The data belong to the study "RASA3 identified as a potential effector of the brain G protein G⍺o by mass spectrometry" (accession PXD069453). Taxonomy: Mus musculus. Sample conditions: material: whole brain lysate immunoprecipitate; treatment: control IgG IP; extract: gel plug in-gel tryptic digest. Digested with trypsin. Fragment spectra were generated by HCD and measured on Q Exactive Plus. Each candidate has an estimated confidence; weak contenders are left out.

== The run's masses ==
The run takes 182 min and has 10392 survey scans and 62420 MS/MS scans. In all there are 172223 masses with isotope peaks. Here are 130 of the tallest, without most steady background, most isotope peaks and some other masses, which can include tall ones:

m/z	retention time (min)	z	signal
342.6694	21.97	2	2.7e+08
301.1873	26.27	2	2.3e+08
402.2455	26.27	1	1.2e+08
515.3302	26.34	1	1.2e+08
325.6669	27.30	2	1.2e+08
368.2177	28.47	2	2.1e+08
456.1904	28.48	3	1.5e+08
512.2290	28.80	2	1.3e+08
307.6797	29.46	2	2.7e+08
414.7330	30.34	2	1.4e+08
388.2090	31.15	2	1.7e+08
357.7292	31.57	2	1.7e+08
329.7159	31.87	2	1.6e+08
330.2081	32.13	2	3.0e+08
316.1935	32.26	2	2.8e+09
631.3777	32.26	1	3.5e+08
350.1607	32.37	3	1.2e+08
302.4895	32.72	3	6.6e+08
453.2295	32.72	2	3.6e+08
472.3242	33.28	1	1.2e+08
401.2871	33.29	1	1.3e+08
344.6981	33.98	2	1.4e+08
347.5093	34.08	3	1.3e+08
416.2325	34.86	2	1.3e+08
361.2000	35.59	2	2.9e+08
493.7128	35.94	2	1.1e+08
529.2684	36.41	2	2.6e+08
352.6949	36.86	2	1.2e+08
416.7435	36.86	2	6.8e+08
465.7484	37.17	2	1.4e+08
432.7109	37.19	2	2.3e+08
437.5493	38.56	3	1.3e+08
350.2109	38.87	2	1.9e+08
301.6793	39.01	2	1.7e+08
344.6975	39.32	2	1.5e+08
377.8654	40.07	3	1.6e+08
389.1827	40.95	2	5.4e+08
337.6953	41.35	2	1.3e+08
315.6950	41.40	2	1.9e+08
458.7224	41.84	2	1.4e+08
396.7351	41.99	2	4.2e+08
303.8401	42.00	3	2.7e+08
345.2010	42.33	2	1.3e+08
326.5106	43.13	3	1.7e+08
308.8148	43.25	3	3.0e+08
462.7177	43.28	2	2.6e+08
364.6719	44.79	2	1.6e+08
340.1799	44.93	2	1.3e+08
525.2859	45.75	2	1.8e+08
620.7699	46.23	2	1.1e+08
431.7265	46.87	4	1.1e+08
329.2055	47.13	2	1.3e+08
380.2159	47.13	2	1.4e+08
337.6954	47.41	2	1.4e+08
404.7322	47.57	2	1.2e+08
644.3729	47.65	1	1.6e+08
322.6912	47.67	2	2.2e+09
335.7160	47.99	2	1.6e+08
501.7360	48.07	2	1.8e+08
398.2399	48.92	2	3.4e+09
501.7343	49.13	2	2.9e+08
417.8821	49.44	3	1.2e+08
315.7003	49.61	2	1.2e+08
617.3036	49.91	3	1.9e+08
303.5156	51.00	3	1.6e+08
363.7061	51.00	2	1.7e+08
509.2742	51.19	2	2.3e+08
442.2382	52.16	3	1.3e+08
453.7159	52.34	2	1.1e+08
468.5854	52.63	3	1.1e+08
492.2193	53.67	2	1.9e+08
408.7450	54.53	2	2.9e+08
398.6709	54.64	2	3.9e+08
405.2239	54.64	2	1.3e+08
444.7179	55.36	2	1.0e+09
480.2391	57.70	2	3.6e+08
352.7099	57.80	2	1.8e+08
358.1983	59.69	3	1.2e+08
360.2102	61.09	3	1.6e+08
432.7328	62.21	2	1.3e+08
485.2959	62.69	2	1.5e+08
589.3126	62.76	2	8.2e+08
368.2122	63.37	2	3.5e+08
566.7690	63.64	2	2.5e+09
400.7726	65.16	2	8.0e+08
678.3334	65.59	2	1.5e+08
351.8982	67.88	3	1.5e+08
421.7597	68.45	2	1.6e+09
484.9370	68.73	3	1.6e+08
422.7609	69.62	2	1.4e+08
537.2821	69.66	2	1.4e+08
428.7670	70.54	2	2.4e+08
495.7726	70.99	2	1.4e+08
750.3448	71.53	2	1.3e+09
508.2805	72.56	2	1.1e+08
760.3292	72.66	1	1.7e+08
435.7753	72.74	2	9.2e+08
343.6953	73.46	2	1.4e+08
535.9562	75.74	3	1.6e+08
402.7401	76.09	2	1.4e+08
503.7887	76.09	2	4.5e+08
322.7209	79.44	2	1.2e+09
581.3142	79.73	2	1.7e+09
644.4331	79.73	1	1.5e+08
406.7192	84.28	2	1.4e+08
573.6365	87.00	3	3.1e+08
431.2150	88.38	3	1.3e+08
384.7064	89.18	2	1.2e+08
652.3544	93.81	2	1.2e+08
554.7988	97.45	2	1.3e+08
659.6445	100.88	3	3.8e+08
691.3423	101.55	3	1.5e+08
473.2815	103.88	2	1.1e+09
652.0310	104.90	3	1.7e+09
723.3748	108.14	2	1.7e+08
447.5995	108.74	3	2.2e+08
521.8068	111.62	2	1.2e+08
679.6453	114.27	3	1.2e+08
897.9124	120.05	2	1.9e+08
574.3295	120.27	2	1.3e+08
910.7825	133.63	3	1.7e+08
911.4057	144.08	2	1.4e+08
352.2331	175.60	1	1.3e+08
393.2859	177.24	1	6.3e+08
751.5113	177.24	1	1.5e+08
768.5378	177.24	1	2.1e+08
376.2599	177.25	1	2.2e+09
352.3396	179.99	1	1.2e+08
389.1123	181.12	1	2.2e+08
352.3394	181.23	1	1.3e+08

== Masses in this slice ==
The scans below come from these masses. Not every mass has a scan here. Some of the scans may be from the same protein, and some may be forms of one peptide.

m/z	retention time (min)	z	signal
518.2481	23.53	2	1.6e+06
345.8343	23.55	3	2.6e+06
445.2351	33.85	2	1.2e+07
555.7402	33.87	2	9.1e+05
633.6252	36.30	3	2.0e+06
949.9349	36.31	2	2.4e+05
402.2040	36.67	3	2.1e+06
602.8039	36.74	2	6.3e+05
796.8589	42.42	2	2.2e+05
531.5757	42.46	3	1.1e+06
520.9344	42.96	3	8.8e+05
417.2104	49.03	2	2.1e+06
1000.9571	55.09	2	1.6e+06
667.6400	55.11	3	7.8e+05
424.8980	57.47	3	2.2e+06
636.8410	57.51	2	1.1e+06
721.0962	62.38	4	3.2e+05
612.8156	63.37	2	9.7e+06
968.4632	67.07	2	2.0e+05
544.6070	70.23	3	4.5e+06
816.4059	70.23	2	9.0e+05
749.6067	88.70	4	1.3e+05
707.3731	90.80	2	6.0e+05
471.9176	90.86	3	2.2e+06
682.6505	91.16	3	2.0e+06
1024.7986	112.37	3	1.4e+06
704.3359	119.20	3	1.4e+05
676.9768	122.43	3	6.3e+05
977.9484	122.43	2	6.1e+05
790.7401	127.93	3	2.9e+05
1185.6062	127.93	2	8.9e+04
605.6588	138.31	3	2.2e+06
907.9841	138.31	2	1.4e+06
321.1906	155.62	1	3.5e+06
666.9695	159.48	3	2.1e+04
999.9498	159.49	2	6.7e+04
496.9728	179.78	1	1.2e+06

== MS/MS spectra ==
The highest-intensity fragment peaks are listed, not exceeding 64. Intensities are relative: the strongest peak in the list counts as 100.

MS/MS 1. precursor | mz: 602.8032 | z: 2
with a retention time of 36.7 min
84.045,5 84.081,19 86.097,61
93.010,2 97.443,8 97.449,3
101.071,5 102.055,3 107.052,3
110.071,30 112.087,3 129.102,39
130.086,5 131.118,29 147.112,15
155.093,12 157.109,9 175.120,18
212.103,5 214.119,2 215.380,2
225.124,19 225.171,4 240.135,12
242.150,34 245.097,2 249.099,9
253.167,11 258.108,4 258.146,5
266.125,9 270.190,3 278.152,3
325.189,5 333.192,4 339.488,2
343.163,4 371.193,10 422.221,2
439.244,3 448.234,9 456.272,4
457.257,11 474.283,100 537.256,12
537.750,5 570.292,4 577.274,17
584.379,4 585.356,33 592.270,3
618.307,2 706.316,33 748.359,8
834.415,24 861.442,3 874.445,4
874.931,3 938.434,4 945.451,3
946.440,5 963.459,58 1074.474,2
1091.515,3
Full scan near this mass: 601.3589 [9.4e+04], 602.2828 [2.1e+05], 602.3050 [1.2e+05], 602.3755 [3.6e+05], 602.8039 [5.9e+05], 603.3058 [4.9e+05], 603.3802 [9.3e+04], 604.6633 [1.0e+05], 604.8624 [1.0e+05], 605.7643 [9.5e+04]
Peak assignments: 84.05 [immonium E-H2O], 84.08 [immonium K-NH3], 86.10 [immonium L/I], 101.07 [immonium Q], 102.06 [immonium E], 112.09 [immonium R-NH3], 157.11 [y1-H2O], 175.12 [y1], 225.12 [b2-NH3], 240.14 [int. EK-H2O], 242.15 [b2], 258.11 [int. QE], 258.15 [int. EK], 371.19 [b3], 448.23 [y3], 537.26 [y8-H2O++], 537.75 [y8-NH3++], 577.27 [y4], 706.32 [y5], 834.42 [y6], 945.45 [y7-H2O], 946.44 [y7-NH3], 963.46 [y7], 1091.52 [y8]
Top candidate: LQEKEEC(+57.02)LR
Reliability: 0.99
Source protein: Myosin phosphatase Rho-interacting protein (Mprip, Q5SWZ5)

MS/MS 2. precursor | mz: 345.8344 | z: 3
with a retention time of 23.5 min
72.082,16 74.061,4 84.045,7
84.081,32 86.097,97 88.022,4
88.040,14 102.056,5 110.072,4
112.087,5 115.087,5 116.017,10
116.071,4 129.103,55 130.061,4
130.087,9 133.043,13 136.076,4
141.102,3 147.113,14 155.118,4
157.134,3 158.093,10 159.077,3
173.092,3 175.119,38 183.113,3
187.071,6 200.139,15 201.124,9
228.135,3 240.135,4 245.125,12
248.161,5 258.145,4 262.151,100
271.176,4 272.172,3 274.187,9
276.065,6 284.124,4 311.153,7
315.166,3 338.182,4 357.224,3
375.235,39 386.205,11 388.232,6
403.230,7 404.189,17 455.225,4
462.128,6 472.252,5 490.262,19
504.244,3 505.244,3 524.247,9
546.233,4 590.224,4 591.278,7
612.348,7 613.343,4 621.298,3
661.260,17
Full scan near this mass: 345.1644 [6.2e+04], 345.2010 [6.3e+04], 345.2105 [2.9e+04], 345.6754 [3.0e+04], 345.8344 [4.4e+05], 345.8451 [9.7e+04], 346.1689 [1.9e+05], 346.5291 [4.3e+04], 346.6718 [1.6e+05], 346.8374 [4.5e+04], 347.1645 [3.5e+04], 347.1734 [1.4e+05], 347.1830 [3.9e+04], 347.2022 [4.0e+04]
Peak assignments: 84.08 [immonium K-NH3], 86.10 [immonium L/I], 88.04 [immonium D], 112.09 [immonium R-NH3], 133.04 [immonium C(cam)], 158.09 [y1-NH3], 159.08 [int. AD-CO], 175.12 [y1], 183.11 [b2-NH3], 187.07 [int. AD], 200.14 [b2], 201.12 [int. IS], 245.13 [y2-NH3], 262.15 [y2], 271.18 [b3], 276.07 [int. DC(+57.02)], 315.17 [int. KAD], 357.22 [y3-H2O], 375.24 [y3], 386.21 [b4], 462.13 [int. ADC(+57.02)D], 472.25 [y4-H2O], 490.26 [y4], 546.23 [b5], 661.26 [b6]
Top candidate: AKADC(+57.02)DISR
Reliability: 0.98
Source protein: Myosin phosphatase Rho-interacting protein (Mprip, Q5SWZ5)

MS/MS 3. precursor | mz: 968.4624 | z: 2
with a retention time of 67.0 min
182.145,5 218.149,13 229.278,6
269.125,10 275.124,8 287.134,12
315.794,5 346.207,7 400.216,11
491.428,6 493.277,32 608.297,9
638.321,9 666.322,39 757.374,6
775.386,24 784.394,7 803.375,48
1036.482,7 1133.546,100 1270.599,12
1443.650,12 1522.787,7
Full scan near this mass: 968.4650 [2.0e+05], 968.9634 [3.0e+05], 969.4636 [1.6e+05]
Peak assignments: 218.15 [y2], 269.13 [b3-H2O], 275.12 [int. HH], 287.13 [b3], 346.21 [y3], 400.22 [b4], 493.28 [y4], 608.30 [y5], 638.32 [a6], 666.32 [b6], 775.39 [a7], 803.38 [b7], 1036.48 [y9], 1133.55 [y10], 1270.60 [y11], 1443.65 [b13]
Top candidate: ATNIEHHPGELEDFQAK
Reliability: 0.99
Source protein: Myosin phosphatase Rho-interacting protein (Mprip, Q5SWZ5)

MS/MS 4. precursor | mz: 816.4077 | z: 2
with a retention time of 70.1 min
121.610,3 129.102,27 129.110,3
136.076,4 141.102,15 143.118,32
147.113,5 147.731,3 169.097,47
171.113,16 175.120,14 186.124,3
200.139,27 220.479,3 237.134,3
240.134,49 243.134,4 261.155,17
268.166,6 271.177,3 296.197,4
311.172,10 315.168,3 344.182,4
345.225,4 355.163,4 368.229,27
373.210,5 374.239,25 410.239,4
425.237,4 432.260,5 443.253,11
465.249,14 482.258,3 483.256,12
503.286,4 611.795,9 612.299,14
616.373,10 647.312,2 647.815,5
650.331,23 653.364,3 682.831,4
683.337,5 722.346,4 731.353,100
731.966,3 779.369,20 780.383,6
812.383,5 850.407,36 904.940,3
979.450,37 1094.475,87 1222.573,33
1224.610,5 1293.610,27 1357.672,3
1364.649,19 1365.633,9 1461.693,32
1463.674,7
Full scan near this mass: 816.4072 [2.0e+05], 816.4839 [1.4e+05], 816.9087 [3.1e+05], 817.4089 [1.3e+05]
Peak assignments: 141.10 [int. PA-CO], 143.12 [a2], 169.10 [int. PA], 171.11 [b2], 175.12 [y1], 200.14 [int. AK], 240.13 [int. PAA], 268.17 [b3], 271.18 [y2-NH3], 315.17 [int. AKD], 345.23 [y3], 368.23 [int. PAAK], 410.24 [b5], 432.26 [y4], 483.26 [int. PAAKD], 611.80 [y11++], 612.30 [int. PAAKDE], 647.31 [y12++], 650.33 [y6], 653.36 [b7], 682.83 [y13++], 683.34 [y13++ iso1], 722.35 [y14-H2O++], 731.35 [y14++], 779.37 [y7], 850.41 [y8], 979.45 [y9], 1094.48 [y10], 1222.57 [y11], 1293.61 [y12], 1364.65 [y13], 1461.69 [y14]
Top candidate: AVPAAKDEAESMSGLR
Reliability: 0.99
Source protein: Myosin phosphatase Rho-interacting protein (Mprip, Q5SWZ5)

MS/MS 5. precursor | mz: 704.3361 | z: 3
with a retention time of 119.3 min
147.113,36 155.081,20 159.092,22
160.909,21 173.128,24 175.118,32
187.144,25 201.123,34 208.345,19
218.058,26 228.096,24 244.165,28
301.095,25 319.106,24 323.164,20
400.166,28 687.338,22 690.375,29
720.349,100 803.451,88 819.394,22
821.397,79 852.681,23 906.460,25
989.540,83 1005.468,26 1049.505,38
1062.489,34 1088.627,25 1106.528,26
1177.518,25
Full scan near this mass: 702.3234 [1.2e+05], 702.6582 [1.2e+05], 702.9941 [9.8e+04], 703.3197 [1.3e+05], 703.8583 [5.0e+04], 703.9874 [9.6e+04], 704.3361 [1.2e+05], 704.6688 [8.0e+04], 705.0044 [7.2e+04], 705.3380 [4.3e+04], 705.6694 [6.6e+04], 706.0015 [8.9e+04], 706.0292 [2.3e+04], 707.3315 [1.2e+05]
Peak assignments: 175.12 [y1], 687.34 [y6-NH3], 720.35 [b6], 821.40 [b7], 1005.47 [y9], 1049.51 [b9], 1062.49 [y10], 1106.53 [b10], 1177.52 [y11]
Top candidate: RFGMLDTIDGPGM(+15.99)EDTALR
Reliability: 0.90
Source protein: Myosin phosphatase Rho-interacting protein (Mprip, Q5SWZ5)

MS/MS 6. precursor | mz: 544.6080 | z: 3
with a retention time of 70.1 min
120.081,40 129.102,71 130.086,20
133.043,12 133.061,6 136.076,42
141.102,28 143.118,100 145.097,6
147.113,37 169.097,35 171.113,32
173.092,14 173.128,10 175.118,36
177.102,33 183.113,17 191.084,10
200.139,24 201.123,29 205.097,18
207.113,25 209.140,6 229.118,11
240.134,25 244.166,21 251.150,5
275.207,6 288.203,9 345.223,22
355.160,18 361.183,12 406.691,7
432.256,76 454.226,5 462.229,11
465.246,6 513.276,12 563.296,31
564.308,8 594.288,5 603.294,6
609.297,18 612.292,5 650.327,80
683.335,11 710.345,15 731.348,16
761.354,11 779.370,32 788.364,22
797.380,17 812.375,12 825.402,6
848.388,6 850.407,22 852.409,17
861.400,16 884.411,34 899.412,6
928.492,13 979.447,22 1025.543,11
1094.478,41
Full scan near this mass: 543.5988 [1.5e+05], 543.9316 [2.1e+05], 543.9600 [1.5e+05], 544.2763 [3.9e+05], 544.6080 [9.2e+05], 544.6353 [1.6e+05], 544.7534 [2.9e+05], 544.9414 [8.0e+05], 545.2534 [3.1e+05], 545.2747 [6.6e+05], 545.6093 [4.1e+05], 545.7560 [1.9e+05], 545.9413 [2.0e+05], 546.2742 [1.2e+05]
The same neutral mass as scan 4, in a different charge state and at about the same time. The peaks in common include that scan's y3, y4, y6, y7, y8, y9, y10 and y14++.
Peak assignments: 143.12 [a2], 171.11 [b2], 175.12 [y1], 240.13 [int. PAA], 288.20 [y2], 345.22 [y3], 432.26 [y4], 563.30 [y5], 650.33 [y6], 731.35 [y14++], 761.35 [y7-H2O], 779.37 [y7], 850.41 [y8], 979.45 [y9], 1094.48 [y10]
Top candidate: AVPAAKDEAESMSGLR
Reliability: 0.99
Source protein: Myosin phosphatase Rho-interacting protein (Mprip, Q5SWZ5)

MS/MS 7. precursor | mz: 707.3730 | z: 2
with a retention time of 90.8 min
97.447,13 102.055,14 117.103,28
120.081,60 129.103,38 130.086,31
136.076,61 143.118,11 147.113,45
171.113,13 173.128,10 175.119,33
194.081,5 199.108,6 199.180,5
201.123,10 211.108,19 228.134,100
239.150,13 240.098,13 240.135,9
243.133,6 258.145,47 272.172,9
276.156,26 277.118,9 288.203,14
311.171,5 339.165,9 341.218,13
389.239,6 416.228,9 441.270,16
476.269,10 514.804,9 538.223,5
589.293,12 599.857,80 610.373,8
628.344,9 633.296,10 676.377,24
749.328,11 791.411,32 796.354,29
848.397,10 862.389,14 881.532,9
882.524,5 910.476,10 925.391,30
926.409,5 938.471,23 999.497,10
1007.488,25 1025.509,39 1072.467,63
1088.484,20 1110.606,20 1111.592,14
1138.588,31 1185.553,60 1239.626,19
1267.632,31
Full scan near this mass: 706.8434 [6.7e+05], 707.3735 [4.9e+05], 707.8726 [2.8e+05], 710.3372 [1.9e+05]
Peak assignments: 102.06 [immonium E], 120.08 [immonium F], 129.10 [y1-H2O], 130.09 [y1-NH3], 136.08 [immonium Y], 147.11 [y1], 239.15 [b2-NH3], 258.15 [y2-H2O], 276.16 [y2], 389.24 [y3], 476.27 [y4], 628.34 [b6], 791.41 [b7], 910.48 [a8], 938.47 [b8], 1007.49 [b9-H2O], 1025.51 [b9], 1138.59 [b10], 1267.63 [b11]
Top candidate: VRVESGYFSLEK
Reliability: 0.99
Source protein: Myosin phosphatase Rho-interacting protein (Mprip, Q5SWZ5)

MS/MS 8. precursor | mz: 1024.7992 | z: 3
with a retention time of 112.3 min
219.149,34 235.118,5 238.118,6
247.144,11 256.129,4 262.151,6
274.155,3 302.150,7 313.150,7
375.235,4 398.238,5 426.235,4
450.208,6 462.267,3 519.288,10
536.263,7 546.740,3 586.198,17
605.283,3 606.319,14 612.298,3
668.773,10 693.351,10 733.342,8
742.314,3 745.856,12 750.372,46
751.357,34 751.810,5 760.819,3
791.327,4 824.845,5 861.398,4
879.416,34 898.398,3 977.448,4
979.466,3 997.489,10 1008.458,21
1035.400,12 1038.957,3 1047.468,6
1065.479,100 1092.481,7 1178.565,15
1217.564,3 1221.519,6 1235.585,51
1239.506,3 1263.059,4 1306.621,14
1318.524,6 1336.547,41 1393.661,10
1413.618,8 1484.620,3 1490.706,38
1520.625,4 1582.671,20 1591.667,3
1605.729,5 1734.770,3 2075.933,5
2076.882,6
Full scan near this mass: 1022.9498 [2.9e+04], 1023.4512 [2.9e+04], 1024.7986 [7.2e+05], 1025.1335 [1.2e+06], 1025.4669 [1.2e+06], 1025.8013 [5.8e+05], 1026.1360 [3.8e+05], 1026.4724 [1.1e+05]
Peak assignments: 219.15 [a2], 235.12 [int. PH], 238.12 [int. PSA-H2O], 247.14 [b2], 256.13 [int. PSA], 262.15 [y2], 302.15 [int. FPG], 313.15 [int. SQP], 375.24 [y3], 426.24 [int. PSAGL], 450.21 [int. PHSQ], 462.27 [y4], 519.29 [y5], 536.26 [int. PGFPH], 586.20 [int. PEDED], 606.32 [y6], 612.30 [b11++], 693.35 [y7], 733.34 [y8-NH3], 745.86 [y16++], 750.37 [y8], 861.40 [y9-H2O], 879.42 [y9], 997.49 [b9], 1008.46 [y10], 1047.47 [y11-H2O], 1065.48 [y11], 1178.57 [y12], 1217.56 [y13-H2O], 1235.59 [y13], 1263.06 [y25++], 1306.62 [y14], 1393.66 [y15], 1413.62 [y28++], 1490.71 [y16], 1582.67 [b14], 1605.73 [y17], 1734.77 [y18]
Top candidate: VFPGFPHSQPEDEDPSAGLGEEGSSGSLSR
Reliability: 0.99
Source protein: Myosin phosphatase Rho-interacting protein (Mprip, Q5SWZ5)

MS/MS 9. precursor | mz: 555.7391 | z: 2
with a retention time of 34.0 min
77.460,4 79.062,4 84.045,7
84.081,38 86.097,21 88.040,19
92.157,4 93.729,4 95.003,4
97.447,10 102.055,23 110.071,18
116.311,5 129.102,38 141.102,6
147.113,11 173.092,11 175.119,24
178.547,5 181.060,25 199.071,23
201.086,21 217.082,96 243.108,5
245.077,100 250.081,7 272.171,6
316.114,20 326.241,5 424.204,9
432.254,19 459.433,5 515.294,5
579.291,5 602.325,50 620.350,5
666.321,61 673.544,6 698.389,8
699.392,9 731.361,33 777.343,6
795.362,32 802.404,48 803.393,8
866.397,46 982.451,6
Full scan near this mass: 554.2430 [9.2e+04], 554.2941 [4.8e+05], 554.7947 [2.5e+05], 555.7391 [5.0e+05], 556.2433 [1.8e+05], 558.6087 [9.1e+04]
Peak assignments: 84.05 [immonium E-H2O], 86.10 [immonium L/I], 88.04 [a1], 102.06 [immonium E], 173.09 [int. EA-CO], 175.12 [y1], 201.09 [int. EA], 217.08 [a2], 245.08 [b2], 316.11 [b3], 432.25 [y4], 515.29 [y5-CH4SO], 579.29 [y5], 602.33 [y6-CH4SO], 666.32 [y6], 731.36 [y7-CH4SO], 777.34 [y7-H2O], 795.36 [y7], 802.40 [y8-CH4SO], 866.40 [y8]
Top candidate: DEAESM(+15.99)SGLR
Reliability: 0.99
Source protein: Myosin phosphatase Rho-interacting protein (Mprip, Q5SWZ5)

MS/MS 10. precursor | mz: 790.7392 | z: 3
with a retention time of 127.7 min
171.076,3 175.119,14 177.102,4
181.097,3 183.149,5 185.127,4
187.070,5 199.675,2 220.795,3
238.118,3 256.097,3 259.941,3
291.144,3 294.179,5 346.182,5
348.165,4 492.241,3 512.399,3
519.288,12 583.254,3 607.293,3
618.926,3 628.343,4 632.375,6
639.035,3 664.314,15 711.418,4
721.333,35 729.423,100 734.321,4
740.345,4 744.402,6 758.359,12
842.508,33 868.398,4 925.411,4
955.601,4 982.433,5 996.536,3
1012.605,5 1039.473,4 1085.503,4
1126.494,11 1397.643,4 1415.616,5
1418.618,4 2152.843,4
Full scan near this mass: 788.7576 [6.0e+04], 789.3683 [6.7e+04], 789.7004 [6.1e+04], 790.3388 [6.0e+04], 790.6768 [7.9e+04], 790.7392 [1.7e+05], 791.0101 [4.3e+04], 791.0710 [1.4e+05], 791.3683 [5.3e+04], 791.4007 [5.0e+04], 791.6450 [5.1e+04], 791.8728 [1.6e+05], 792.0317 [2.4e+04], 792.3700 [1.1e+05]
Peak assignments: 175.12 [y1], 187.07 [int. EG], 519.29 [y5], 632.38 [y6], 711.42 [y7-H2O], 729.42 [y7], 740.35 [b7-H2O], 758.36 [b7], 842.51 [y8], 955.60 [y9], 1012.61 [y10], 1085.50 [b10], 1415.62 [b14]
Top candidate: EPLSTTEPTEEGSGILPLGSVTR
Reliability: 0.90
Source protein: Myosin phosphatase Rho-interacting protein (Mprip, Q5SWZ5)

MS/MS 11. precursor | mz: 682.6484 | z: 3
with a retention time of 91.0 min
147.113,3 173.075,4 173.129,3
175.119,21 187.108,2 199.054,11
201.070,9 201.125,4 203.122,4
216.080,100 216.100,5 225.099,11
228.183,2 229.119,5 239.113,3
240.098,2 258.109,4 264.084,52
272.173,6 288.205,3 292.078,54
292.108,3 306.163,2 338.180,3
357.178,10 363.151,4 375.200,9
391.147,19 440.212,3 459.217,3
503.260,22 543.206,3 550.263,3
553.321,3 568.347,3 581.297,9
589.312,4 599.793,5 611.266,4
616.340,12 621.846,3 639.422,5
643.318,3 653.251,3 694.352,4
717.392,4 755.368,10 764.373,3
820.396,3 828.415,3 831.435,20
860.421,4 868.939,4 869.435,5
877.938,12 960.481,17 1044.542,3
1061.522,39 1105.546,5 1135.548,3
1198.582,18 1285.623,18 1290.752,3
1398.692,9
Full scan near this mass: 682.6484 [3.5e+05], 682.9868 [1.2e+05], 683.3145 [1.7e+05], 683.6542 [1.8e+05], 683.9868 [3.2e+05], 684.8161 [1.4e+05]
Peak assignments: 173.13 [int. LS-CO], 175.12 [y1], 201.13 [int. LS], 216.10 [int. NT], 225.10 [int. SH], 229.12 [int. VE], 239.11 [int. HT], 240.10 [int. EQ-H2O], 258.11 [int. EQ], 264.08 [a2], 292.08 [b2], 338.18 [int. LSH], 357.18 [int. VEQ], 363.15 [a3], 375.20 [y3], 391.15 [b3], 503.26 [y4], 599.79 [y10++], 616.34 [y5], 643.32 [y11++], 717.39 [y6], 755.37 [y13-NH3++], 828.42 [y14++], 831.44 [y7], 868.94 [y15-H2O++], 869.44 [y15-NH3++], 877.94 [y15++], 960.48 [y8], 1061.52 [y9], 1198.58 [y10], 1285.62 [y11], 1398.69 [y12]
Top candidate: C(+57.02)MVEQLSHTENTLQAER
Reliability: 0.99
Source protein: Myosin phosphatase Rho-interacting protein (Mprip, Q5SWZ5)

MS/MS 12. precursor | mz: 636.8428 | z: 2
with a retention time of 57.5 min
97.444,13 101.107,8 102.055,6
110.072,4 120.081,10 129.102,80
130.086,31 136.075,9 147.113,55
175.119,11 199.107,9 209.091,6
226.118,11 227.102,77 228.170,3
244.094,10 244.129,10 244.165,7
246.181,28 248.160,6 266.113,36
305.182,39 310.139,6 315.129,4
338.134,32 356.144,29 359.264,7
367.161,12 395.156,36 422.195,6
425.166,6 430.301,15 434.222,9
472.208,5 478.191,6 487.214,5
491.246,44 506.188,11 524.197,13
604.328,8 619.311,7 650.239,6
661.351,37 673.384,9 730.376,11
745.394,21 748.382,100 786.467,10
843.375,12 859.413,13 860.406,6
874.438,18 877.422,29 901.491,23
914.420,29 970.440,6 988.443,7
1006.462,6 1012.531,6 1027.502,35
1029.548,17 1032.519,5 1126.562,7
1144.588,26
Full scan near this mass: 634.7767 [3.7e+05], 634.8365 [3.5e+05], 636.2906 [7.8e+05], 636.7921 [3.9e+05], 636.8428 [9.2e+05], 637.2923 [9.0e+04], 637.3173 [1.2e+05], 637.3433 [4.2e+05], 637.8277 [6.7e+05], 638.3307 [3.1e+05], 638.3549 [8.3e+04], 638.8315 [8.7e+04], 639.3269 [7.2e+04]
Peak assignments: 101.11 [a1], 102.06 [immonium E], 129.10 [y1-H2O], 130.09 [y1-NH3], 147.11 [y1], 226.12 [b2-H2O], 227.10 [b2-NH3], 228.17 [y2-H2O], 244.13 [b2], 246.18 [y2], 315.13 [int. NEA], 359.26 [y3], 422.20 [b7++], 430.30 [y4], 487.21 [b4], 673.38 [y6], 786.47 [y7], 843.38 [b7], 901.49 [y8], 914.42 [b8], 1012.53 [y9-NH3], 1027.50 [b9], 1029.55 [y9], 1126.56 [b10], 1144.59 [y10]
Top candidate: KDQDLNEALVK
Reliability: 0.99
Source protein: Myosin phosphatase Rho-interacting protein (Mprip, Q5SWZ5)

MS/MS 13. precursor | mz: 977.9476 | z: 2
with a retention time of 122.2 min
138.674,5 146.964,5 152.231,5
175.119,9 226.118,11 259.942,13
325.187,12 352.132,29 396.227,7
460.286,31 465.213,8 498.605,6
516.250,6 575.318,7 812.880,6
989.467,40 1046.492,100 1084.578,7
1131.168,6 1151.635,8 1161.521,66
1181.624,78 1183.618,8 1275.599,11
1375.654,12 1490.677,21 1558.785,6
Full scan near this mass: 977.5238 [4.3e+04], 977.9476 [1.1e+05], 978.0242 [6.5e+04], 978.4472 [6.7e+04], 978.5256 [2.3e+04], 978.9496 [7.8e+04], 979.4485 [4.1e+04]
Peak assignments: 175.12 [y1], 352.13 [b3], 460.29 [y4], 465.21 [b4], 575.32 [y5], 989.47 [y9], 1046.49 [y10], 1161.52 [y11], 1375.65 [y13], 1490.68 [y14]
Top candidate: FGM(+15.99)LDTIDGPGMEDTALR
Reliability: 0.99
Source protein: Myosin phosphatase Rho-interacting protein (Mprip, Q5SWZ5)

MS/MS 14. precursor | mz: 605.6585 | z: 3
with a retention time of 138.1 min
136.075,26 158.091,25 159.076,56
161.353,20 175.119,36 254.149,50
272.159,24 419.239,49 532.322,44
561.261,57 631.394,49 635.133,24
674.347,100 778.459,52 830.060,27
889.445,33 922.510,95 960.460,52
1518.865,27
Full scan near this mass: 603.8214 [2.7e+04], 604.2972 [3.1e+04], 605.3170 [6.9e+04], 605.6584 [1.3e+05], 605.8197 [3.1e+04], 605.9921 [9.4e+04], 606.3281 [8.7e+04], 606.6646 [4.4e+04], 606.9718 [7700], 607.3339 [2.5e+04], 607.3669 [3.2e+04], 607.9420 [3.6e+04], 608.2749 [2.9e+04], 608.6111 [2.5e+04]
Peak assignments: 158.09 [y1-NH3], 159.08 [b2], 175.12 [y1], 254.15 [b3-H2O], 272.16 [b3], 561.26 [y4], 674.35 [y5], 889.45 [y7], 960.46 [y8]
Top candidate: ASLLQASALASQLEQER
Reliability: 0.90
Source protein: Myosin phosphatase Rho-interacting protein (Mprip, Q5SWZ5)

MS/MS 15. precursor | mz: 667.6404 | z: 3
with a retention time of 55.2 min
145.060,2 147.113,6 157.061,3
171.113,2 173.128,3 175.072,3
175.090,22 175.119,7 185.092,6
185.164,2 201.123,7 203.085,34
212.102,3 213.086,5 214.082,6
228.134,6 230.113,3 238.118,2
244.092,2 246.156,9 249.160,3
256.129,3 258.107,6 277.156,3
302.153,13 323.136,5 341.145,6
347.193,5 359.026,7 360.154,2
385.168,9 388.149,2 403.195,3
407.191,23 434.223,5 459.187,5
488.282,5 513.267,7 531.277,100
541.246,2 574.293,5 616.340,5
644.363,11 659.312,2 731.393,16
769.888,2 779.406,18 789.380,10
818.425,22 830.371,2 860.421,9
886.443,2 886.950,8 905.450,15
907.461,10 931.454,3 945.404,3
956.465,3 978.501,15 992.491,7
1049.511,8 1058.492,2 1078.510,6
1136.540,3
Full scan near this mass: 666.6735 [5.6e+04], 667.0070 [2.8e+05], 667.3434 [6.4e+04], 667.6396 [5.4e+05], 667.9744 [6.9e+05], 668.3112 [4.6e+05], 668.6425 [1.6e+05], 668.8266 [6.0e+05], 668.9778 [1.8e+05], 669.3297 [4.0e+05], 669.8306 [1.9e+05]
Peak assignments: 145.06 [int. SG], 147.11 [y1], 157.06 [int. SS-H2O], 171.11 [int. AV], 173.13 [int. VT-CO], 175.07 [int. SS], 175.09 [a2], 185.09 [int. PS], 201.12 [int. VT], 203.09 [b2], 238.12 [int. PSA-H2O], 256.13 [int. PSA], 302.15 [b3], 347.19 [y3], 434.22 [y4], 513.27 [y5-H2O], 531.28 [y5], 644.36 [y6], 731.39 [y7], 818.43 [y8], 905.45 [y9], 992.49 [y10], 1049.51 [y11], 1136.54 [y12]
Top candidate: MAVTSSSGGSSGSSSSIPSAEK
Reliability: 0.99
Source protein: Myosin phosphatase Rho-interacting protein (Mprip, Q5SWZ5)

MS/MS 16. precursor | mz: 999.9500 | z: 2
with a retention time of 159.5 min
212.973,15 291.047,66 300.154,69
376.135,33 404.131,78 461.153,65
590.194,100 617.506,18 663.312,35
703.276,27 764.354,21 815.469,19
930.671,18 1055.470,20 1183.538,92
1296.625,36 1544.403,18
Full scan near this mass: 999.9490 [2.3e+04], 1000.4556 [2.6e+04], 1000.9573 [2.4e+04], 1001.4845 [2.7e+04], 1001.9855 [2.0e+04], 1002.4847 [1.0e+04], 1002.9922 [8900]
Peak assignments: 291.05 [b2], 300.15 [int. LGE], 376.14 [a3], 404.13 [b3], 461.15 [b4], 590.19 [b5], 663.31 [y5], 703.28 [b6], 764.35 [y6], 1055.47 [y8], 1183.54 [y10], 1296.63 [y11]
Top candidate: C(+39.99)M(+15.99)LGEILGAYQTPDFER
Reliability: 0.90
Source protein: Myosin phosphatase Rho-interacting protein (Mprip, Q5SWZ5)

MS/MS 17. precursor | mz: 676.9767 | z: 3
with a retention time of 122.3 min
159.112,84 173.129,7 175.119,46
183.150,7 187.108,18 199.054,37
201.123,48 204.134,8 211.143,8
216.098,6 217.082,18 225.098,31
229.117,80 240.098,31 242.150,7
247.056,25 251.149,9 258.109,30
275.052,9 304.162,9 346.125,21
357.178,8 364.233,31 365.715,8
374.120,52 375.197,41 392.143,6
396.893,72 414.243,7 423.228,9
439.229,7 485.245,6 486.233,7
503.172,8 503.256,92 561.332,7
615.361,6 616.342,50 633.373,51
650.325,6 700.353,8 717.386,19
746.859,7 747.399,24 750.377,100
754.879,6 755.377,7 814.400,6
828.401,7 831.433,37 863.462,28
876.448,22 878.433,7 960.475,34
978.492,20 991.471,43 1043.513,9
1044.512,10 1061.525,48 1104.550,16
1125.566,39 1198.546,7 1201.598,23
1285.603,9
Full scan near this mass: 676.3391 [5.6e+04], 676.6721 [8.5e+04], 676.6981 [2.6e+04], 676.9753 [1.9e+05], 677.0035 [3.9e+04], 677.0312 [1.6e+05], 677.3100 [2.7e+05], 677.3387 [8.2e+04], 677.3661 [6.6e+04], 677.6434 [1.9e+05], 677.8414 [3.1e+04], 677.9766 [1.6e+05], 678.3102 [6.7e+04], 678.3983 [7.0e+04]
Compared with scan 11, the neutral mass is about 17.02 Da lighter. Recurring here: that scan's y4, y5, y6, y7, y8, y9, y11 and y14++.
Peak assignments: 175.12 [y1], 247.06 [a2], 275.05 [b2], 304.16 [y2], 346.13 [a3], 357.18 [int. VEQ], 374.12 [b3], 375.20 [y3], 439.23 [int. LSHT], 485.25 [y4-H2O], 486.23 [y4-NH3], 503.26 [y4], 616.34 [y5], 700.35 [y6-NH3], 717.39 [y6], 754.88 [y13-H2O++], 755.38 [y13-NH3++], 814.40 [y7-NH3], 828.40 [y14++], 831.43 [y7], 960.48 [y8], 1043.51 [y9-H2O], 1044.51 [y9-H2O iso1], 1061.53 [y9], 1285.60 [y11]
Top candidate: C(+39.99)MVEQLSHTENTLQAER
Reliability: 0.75
Source protein: Myosin phosphatase Rho-interacting protein (Mprip, Q5SWZ5), if the peptide is right

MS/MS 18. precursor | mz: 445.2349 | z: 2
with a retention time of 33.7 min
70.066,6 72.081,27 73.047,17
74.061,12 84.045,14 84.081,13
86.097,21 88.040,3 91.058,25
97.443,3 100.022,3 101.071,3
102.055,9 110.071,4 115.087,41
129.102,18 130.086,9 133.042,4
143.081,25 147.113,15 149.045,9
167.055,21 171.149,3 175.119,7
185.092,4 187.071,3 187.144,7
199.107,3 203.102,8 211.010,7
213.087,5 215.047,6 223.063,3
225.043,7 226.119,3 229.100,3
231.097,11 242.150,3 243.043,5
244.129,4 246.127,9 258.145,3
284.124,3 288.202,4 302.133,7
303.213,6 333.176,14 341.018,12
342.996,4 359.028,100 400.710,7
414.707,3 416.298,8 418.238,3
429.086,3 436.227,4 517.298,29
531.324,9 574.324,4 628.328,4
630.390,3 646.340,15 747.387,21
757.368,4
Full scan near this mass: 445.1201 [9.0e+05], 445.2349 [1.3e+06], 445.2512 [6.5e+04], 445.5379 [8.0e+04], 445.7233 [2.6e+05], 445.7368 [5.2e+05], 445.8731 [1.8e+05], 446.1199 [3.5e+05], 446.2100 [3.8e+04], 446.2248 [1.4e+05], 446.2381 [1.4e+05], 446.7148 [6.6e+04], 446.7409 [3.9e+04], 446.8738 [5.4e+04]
Peak assignments: 74.06 [immonium T], 84.05 [immonium E-H2O], 84.08 [immonium K-NH3], 86.10 [immonium L/I], 102.06 [immonium E], 115.09 [a2], 129.10 [y1-H2O], 130.09 [y1-NH3], 143.08 [b2], 147.11 [y1], 226.12 [b3-H2O], 242.15 [int. ALG], 244.13 [b3], 258.15 [y2-H2O], 284.12 [int. ATE-H2O], 302.13 [int. ATE], 333.18 [y3], 400.71 [y8-H2O++], 436.23 [precursor-H2O++], 517.30 [y5], 628.33 [y6-H2O], 646.34 [y6], 747.39 [y7]
Top candidate: AATEALGEK
Reliability: 0.99
Source protein: Myosin phosphatase Rho-interacting protein (Mprip, Q5SWZ5)

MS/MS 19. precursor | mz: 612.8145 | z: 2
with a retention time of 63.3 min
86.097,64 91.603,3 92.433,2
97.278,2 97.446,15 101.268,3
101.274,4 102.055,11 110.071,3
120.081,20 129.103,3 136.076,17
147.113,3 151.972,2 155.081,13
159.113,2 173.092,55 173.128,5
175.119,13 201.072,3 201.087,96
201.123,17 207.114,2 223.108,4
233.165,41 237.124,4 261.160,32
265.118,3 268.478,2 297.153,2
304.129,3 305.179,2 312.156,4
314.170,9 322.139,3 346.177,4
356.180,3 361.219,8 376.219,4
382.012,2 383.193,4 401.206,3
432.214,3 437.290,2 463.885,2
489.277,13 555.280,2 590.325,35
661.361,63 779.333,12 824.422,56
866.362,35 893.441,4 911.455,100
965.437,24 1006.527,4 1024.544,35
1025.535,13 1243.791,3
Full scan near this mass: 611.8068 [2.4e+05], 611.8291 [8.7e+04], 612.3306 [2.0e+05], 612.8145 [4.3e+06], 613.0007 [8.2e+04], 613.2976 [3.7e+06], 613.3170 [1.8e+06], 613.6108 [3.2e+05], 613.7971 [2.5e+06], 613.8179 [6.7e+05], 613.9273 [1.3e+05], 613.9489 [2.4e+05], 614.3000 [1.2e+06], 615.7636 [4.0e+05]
Peak assignments: 86.10 [immonium L/I], 102.06 [immonium E], 136.08 [immonium Y], 173.09 [a2], 173.13 [int. LS-CO], 175.12 [y1], 201.09 [b2], 201.12 [int. LS], 304.13 [int. SYA-H2O], 314.17 [b3], 322.14 [int. SYA], 361.22 [y3], 383.19 [b4-H2O], 401.21 [b4], 489.28 [y4], 590.33 [y5], 661.36 [y6], 824.42 [y7], 893.44 [y8-H2O], 911.46 [y8], 1006.53 [y9-H2O], 1024.54 [y9]
Top candidate: AELSYATQSVR
Reliability: 0.99
Source protein: Myosin phosphatase Rho-interacting protein (Mprip, Q5SWZ5)
Probably mixed in: LFVSGAC(+57.02)DASAK, 2+, precursor 613.30. Ions: 147.11 [y1], 261.16 [b2], 305.18 [y3], 376.22 [y4], 779.33 [y8], 866.36 [y9], 965.44 [y10]

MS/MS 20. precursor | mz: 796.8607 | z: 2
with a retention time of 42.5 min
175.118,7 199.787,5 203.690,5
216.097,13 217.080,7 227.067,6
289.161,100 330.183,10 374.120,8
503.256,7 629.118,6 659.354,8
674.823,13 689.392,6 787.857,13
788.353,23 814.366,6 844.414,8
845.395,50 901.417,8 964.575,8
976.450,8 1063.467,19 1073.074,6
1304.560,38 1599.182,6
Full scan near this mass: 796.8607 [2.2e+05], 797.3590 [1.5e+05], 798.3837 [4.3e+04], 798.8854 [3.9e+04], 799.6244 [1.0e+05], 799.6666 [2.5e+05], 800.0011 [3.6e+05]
Peak assignments: 175.12 [y1], 217.08 [a2], 227.07 [b2-H2O], 289.16 [y3], 374.12 [b3], 503.26 [y5], 659.35 [y6], 674.82 [y13++], 787.86 [precursor-H2O++], 788.35 [precursor-NH3++], 901.42 [y9-NH3], 1304.56 [b12]
Top candidate: EDESTISGDRVDGGR
Reliability: 0.90
Source protein: Myosin phosphatase Rho-interacting protein (Mprip, Q5SWZ5)

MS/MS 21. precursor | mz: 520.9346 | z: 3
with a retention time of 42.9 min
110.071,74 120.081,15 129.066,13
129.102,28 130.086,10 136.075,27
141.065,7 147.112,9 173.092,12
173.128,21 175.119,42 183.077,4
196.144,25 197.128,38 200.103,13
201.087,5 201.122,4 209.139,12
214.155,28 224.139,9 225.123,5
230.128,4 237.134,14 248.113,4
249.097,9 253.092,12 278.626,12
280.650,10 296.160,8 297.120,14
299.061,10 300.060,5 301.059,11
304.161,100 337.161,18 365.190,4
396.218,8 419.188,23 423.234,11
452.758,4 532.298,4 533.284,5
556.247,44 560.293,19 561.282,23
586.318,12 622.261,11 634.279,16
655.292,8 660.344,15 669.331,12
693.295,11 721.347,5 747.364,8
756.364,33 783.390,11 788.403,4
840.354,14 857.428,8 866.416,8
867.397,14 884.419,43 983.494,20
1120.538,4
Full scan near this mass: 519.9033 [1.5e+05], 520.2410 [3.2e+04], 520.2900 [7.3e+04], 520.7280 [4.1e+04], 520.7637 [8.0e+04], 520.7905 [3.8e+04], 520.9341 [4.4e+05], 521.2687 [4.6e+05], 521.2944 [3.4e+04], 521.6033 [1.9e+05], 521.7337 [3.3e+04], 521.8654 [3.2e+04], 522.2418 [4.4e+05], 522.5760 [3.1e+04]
Peak assignments: 110.07 [immonium H], 173.13 [int. SL-CO], 175.12 [y1], 200.10 [int. AQ], 201.12 [int. SL], 209.14 [int. HV-CO], 214.16 [a2], 224.14 [b2-H2O], 225.12 [b2-NH3], 237.13 [int. HV], 253.09 [int. HD], 278.63 [y4++], 280.65 [b5-H2O++], 296.16 [b3-NH3], 304.16 [y2], 337.16 [int. AQH], 365.19 [int. QHV], 419.19 [y3], 423.23 [b4-H2O], 556.25 [y4], 560.29 [b5-H2O], 561.28 [b5-NH3], 660.34 [b6-NH3], 669.33 [y5], 756.36 [y6], 788.40 [b7-NH3], 866.42 [y7-H2O], 867.40 [y7-NH3], 884.42 [y7], 983.49 [y8], 1120.54 [y9]
Top candidate: QLAQHVQSLHDER
Reliability: 0.99
Source protein: Myosin phosphatase Rho-interacting protein (Mprip, Q5SWZ5)

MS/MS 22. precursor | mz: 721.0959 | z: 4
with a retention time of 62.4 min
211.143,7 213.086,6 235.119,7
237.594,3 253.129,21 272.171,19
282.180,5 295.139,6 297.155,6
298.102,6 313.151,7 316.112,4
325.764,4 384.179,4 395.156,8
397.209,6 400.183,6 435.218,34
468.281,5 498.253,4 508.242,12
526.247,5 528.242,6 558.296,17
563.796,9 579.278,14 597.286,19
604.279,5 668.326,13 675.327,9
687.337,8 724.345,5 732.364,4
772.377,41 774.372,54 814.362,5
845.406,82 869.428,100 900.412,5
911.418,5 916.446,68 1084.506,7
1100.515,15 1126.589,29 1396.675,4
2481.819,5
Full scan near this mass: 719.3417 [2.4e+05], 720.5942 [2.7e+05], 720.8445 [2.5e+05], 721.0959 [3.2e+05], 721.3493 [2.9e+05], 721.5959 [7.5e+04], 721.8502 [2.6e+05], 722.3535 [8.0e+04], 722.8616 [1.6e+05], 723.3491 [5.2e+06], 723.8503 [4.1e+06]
Peak assignments: 272.17 [y2], 295.14 [int. QSP-H2O], 297.16 [b3-H2O], 313.15 [int. QSP], 400.18 [int. QSPS], 435.22 [y8++], 498.25 [b10-H2O++], 528.24 [int. PSQSQ], 604.28 [y5], 675.33 [y6], 772.38 [y7], 869.43 [y8], 900.41 [b9], 1084.51 [y10], 1100.52 [b11], 1396.68 [b14]
Top candidate: AKDQPDGTSLSPAQSPSQSQPPAAC(+57.02)TPR via the M+2 peak
Reliability: 0.85
Source protein: Myosin phosphatase Rho-interacting protein (Mprip, Q5SWZ5)

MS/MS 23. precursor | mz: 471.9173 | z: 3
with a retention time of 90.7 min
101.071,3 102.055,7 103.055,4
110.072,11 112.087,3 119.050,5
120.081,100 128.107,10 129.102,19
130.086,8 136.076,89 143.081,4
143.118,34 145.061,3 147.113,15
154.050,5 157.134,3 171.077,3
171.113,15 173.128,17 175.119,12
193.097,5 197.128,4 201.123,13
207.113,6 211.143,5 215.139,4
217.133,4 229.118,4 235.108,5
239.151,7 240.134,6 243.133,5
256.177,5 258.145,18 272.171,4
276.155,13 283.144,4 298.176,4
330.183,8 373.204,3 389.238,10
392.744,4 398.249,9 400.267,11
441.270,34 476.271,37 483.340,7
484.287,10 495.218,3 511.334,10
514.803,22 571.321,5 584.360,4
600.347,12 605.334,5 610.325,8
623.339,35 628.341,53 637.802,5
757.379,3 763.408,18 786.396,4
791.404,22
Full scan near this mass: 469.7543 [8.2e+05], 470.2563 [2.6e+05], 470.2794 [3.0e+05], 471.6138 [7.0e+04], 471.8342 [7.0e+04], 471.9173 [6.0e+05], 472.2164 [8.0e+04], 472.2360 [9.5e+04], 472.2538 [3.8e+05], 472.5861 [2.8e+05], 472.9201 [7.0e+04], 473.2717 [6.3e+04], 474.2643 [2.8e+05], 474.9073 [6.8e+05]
The same neutral mass as scan 7, at another charge and at about the same time. The peaks in common include scan 7's b6, b7, y1, y2, y3 and y4.
Peak assignments: 102.06 [immonium E], 112.09 [immonium R-NH3], 120.08 [b2-NH3++], 129.10 [y1-H2O], 130.09 [y1-NH3], 136.08 [immonium Y], 145.06 [int. SG], 147.11 [y1], 173.13 [int. SL-CO], 201.12 [int. SL], 207.11 [int. FS-CO], 215.14 [int. LE-CO], 229.12 [int. VE], 235.11 [int. FS], 239.15 [b2-NH3], 243.13 [int. LE], 256.18 [b2], 258.15 [y2-H2O], 276.16 [y2], 389.24 [y3], 476.27 [y4], 484.29 [b4], 571.32 [b5], 600.35 [a6], 605.33 [y5-H2O], 610.33 [b6-H2O], 623.34 [y5], 628.34 [b6], 763.41 [a7], 786.40 [y6], 791.40 [b7]
Top candidate: VRVESGYFSLEK
Reliability: 0.99
Source protein: Myosin phosphatase Rho-interacting protein (Mprip, Q5SWZ5)

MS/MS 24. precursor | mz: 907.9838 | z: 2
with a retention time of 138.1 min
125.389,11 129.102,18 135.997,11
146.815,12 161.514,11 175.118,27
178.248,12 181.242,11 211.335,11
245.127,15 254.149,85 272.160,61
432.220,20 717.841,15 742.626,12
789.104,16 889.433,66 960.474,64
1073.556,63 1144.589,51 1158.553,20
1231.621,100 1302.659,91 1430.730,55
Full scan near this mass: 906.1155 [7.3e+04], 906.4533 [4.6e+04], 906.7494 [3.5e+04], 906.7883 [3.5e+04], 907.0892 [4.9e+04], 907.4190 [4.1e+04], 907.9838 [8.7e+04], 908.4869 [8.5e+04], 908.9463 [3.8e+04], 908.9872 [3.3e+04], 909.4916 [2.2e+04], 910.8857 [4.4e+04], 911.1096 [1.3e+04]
Same neutral mass as scan 14, in a different charge state and at about the same time. Shared peaks include scan 14's b3, y1, y7 and y8.
Peak assignments: 175.12 [y1], 254.15 [b3-H2O], 272.16 [b3], 432.22 [y3], 889.43 [y7], 960.47 [y8], 1073.56 [y9], 1144.59 [y10], 1231.62 [y11], 1302.66 [y12], 1430.73 [y13]
Top candidate: ASLLQASALASQLEQER
Reliability: 0.99
Source protein: Myosin phosphatase Rho-interacting protein (Mprip, Q5SWZ5)

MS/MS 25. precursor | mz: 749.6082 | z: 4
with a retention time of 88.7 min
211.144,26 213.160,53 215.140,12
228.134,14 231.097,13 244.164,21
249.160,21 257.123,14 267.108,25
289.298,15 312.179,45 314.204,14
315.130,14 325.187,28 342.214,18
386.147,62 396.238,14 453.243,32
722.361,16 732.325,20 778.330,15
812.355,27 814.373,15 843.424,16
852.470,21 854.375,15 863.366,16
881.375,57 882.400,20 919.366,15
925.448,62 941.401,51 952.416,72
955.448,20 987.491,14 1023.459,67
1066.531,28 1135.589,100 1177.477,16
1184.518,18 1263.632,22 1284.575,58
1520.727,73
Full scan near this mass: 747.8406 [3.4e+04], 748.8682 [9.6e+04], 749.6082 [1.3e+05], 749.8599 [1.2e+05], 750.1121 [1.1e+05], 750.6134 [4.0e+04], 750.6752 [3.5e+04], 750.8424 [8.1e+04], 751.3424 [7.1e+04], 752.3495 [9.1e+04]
Peak assignments: 211.14 [int. PI], 228.13 [int. VQ], 257.12 [int. QQ], 267.11 [b2], 312.18 [y2], 325.19 [int. PVQ], 386.15 [int. QPC(+57.02)], 453.24 [int. PVQQ], 732.33 [b7-H2O], 812.36 [y6], 863.37 [b8-H2O], 881.38 [b8], 925.45 [y7], 952.42 [b9], 1023.46 [b10], 1135.59 [y9], 1263.63 [y10], 1520.73 [y12]
Top candidate: EHPIESGMAAPVQQPC(+57.02)QPILNEQEHR
Reliability: 0.90
Source protein: Myosin phosphatase Rho-interacting protein (Mprip, Q5SWZ5)

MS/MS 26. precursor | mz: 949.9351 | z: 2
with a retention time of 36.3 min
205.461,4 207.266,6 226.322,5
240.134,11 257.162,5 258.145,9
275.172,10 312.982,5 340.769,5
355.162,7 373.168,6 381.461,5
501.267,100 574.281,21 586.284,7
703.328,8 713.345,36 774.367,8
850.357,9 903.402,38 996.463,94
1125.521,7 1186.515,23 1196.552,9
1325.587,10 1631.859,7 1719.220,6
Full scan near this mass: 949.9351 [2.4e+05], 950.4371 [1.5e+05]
Peak assignments: 257.16 [y2-H2O], 258.15 [y2-NH3], 275.17 [y2], 355.16 [int. PEQ], 501.27 [y4], 574.28 [b5], 703.33 [b6], 713.35 [y6], 774.37 [b7], 903.40 [b8], 996.46 [y9], 1125.52 [y10], 1186.52 [b11], 1196.55 [y11], 1325.59 [y12]
Top candidate: STEKQEAEPGEPDPEQK
Reliability: 0.90
Source protein: Myosin phosphatase Rho-interacting protein (Mprip, Q5SWZ5)

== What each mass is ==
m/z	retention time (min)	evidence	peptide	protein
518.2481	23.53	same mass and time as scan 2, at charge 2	AKADC(+57.02)DISR	Mprip
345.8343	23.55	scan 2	AKADC(+57.02)DISR	Mprip
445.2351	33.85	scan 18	AATEALGEK	Mprip
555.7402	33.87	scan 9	DEAESM(+15.99)SGLR	Mprip
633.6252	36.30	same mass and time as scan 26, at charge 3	STEKQEAEPGEPDPEQK	Mprip
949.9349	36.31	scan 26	STEKQEAEPGEPDPEQK	Mprip
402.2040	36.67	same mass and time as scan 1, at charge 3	LQEKEEC(+57.02)LR	Mprip
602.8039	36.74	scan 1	LQEKEEC(+57.02)LR	Mprip
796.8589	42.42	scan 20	EDESTISGDRVDGGR	Mprip
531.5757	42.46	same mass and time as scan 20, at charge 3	EDESTISGDRVDGGR	Mprip
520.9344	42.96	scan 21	QLAQHVQSLHDER	Mprip
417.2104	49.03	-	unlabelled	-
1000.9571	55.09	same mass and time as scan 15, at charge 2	MAVTSSSGGSSGSSSSIPSAEK	Mprip
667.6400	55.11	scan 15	MAVTSSSGGSSGSSSSIPSAEK	Mprip
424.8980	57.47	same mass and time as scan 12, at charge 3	KDQDLNEALVK	Mprip
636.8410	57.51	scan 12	KDQDLNEALVK	Mprip
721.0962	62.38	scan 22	AKDQPDGTSLSPAQSPSQSQPPAAC(+57.02)TPR via the M+2 peak	Mprip
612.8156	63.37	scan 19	AELSYATQSVR	Mprip
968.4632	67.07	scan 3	ATNIEHHPGELEDFQAK	Mprip
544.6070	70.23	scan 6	AVPAAKDEAESMSGLR	Mprip
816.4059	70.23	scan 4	AVPAAKDEAESMSGLR	Mprip
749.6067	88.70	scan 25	EHPIESGMAAPVQQPC(+57.02)QPILNEQEHR	Mprip
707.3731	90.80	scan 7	VRVESGYFSLEK	Mprip
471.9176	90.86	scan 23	VRVESGYFSLEK	Mprip
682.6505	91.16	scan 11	C(+57.02)MVEQLSHTENTLQAER	Mprip
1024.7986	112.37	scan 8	VFPGFPHSQPEDEDPSAGLGEEGSSGSLSR	Mprip
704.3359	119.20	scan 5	RFGMLDTIDGPGM(+15.99)EDTALR	Mprip
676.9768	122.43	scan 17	C(+39.99)MVEQLSHTENTLQAER (uncertain)	Mprip, if the peptide is right
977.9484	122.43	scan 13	FGM(+15.99)LDTIDGPGMEDTALR	Mprip
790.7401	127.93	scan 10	EPLSTTEPTEEGSGILPLGSVTR	Mprip
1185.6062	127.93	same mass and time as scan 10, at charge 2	EPLSTTEPTEEGSGILPLGSVTR	Mprip
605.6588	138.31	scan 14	ASLLQASALASQLEQER	Mprip
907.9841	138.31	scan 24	ASLLQASALASQLEQER	Mprip
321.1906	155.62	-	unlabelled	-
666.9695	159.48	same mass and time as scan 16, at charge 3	C(+39.99)M(+15.99)LGEILGAYQTPDFER	Mprip
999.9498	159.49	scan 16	C(+39.99)M(+15.99)LGEILGAYQTPDFER	Mprip
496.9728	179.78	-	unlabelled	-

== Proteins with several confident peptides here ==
- Scans 1, 2, 3, 4, 5, 6, 7, 8, 9, 10, 11, 12, 13, 14, 15, 16, 18, 19, 20, 21, 22, 23, 24, 25 and 26: 22 peptides of Myosin phosphatase Rho-interacting protein (Mprip, Q5SWZ5). These scans cover residues 175-196, 211-238, 246-260, 262-273, 473-489, 557-575, 940-952, 1029-1039, 1054-1062, 1074-1126, 1275-1291, 1295-1311, 1377-1402, 1512-1522, 1548-1564, 1797-1813, 1896-1911, 2184-2192 and 2199-2207 of its 2269 residues. Scan 17 may belong here too.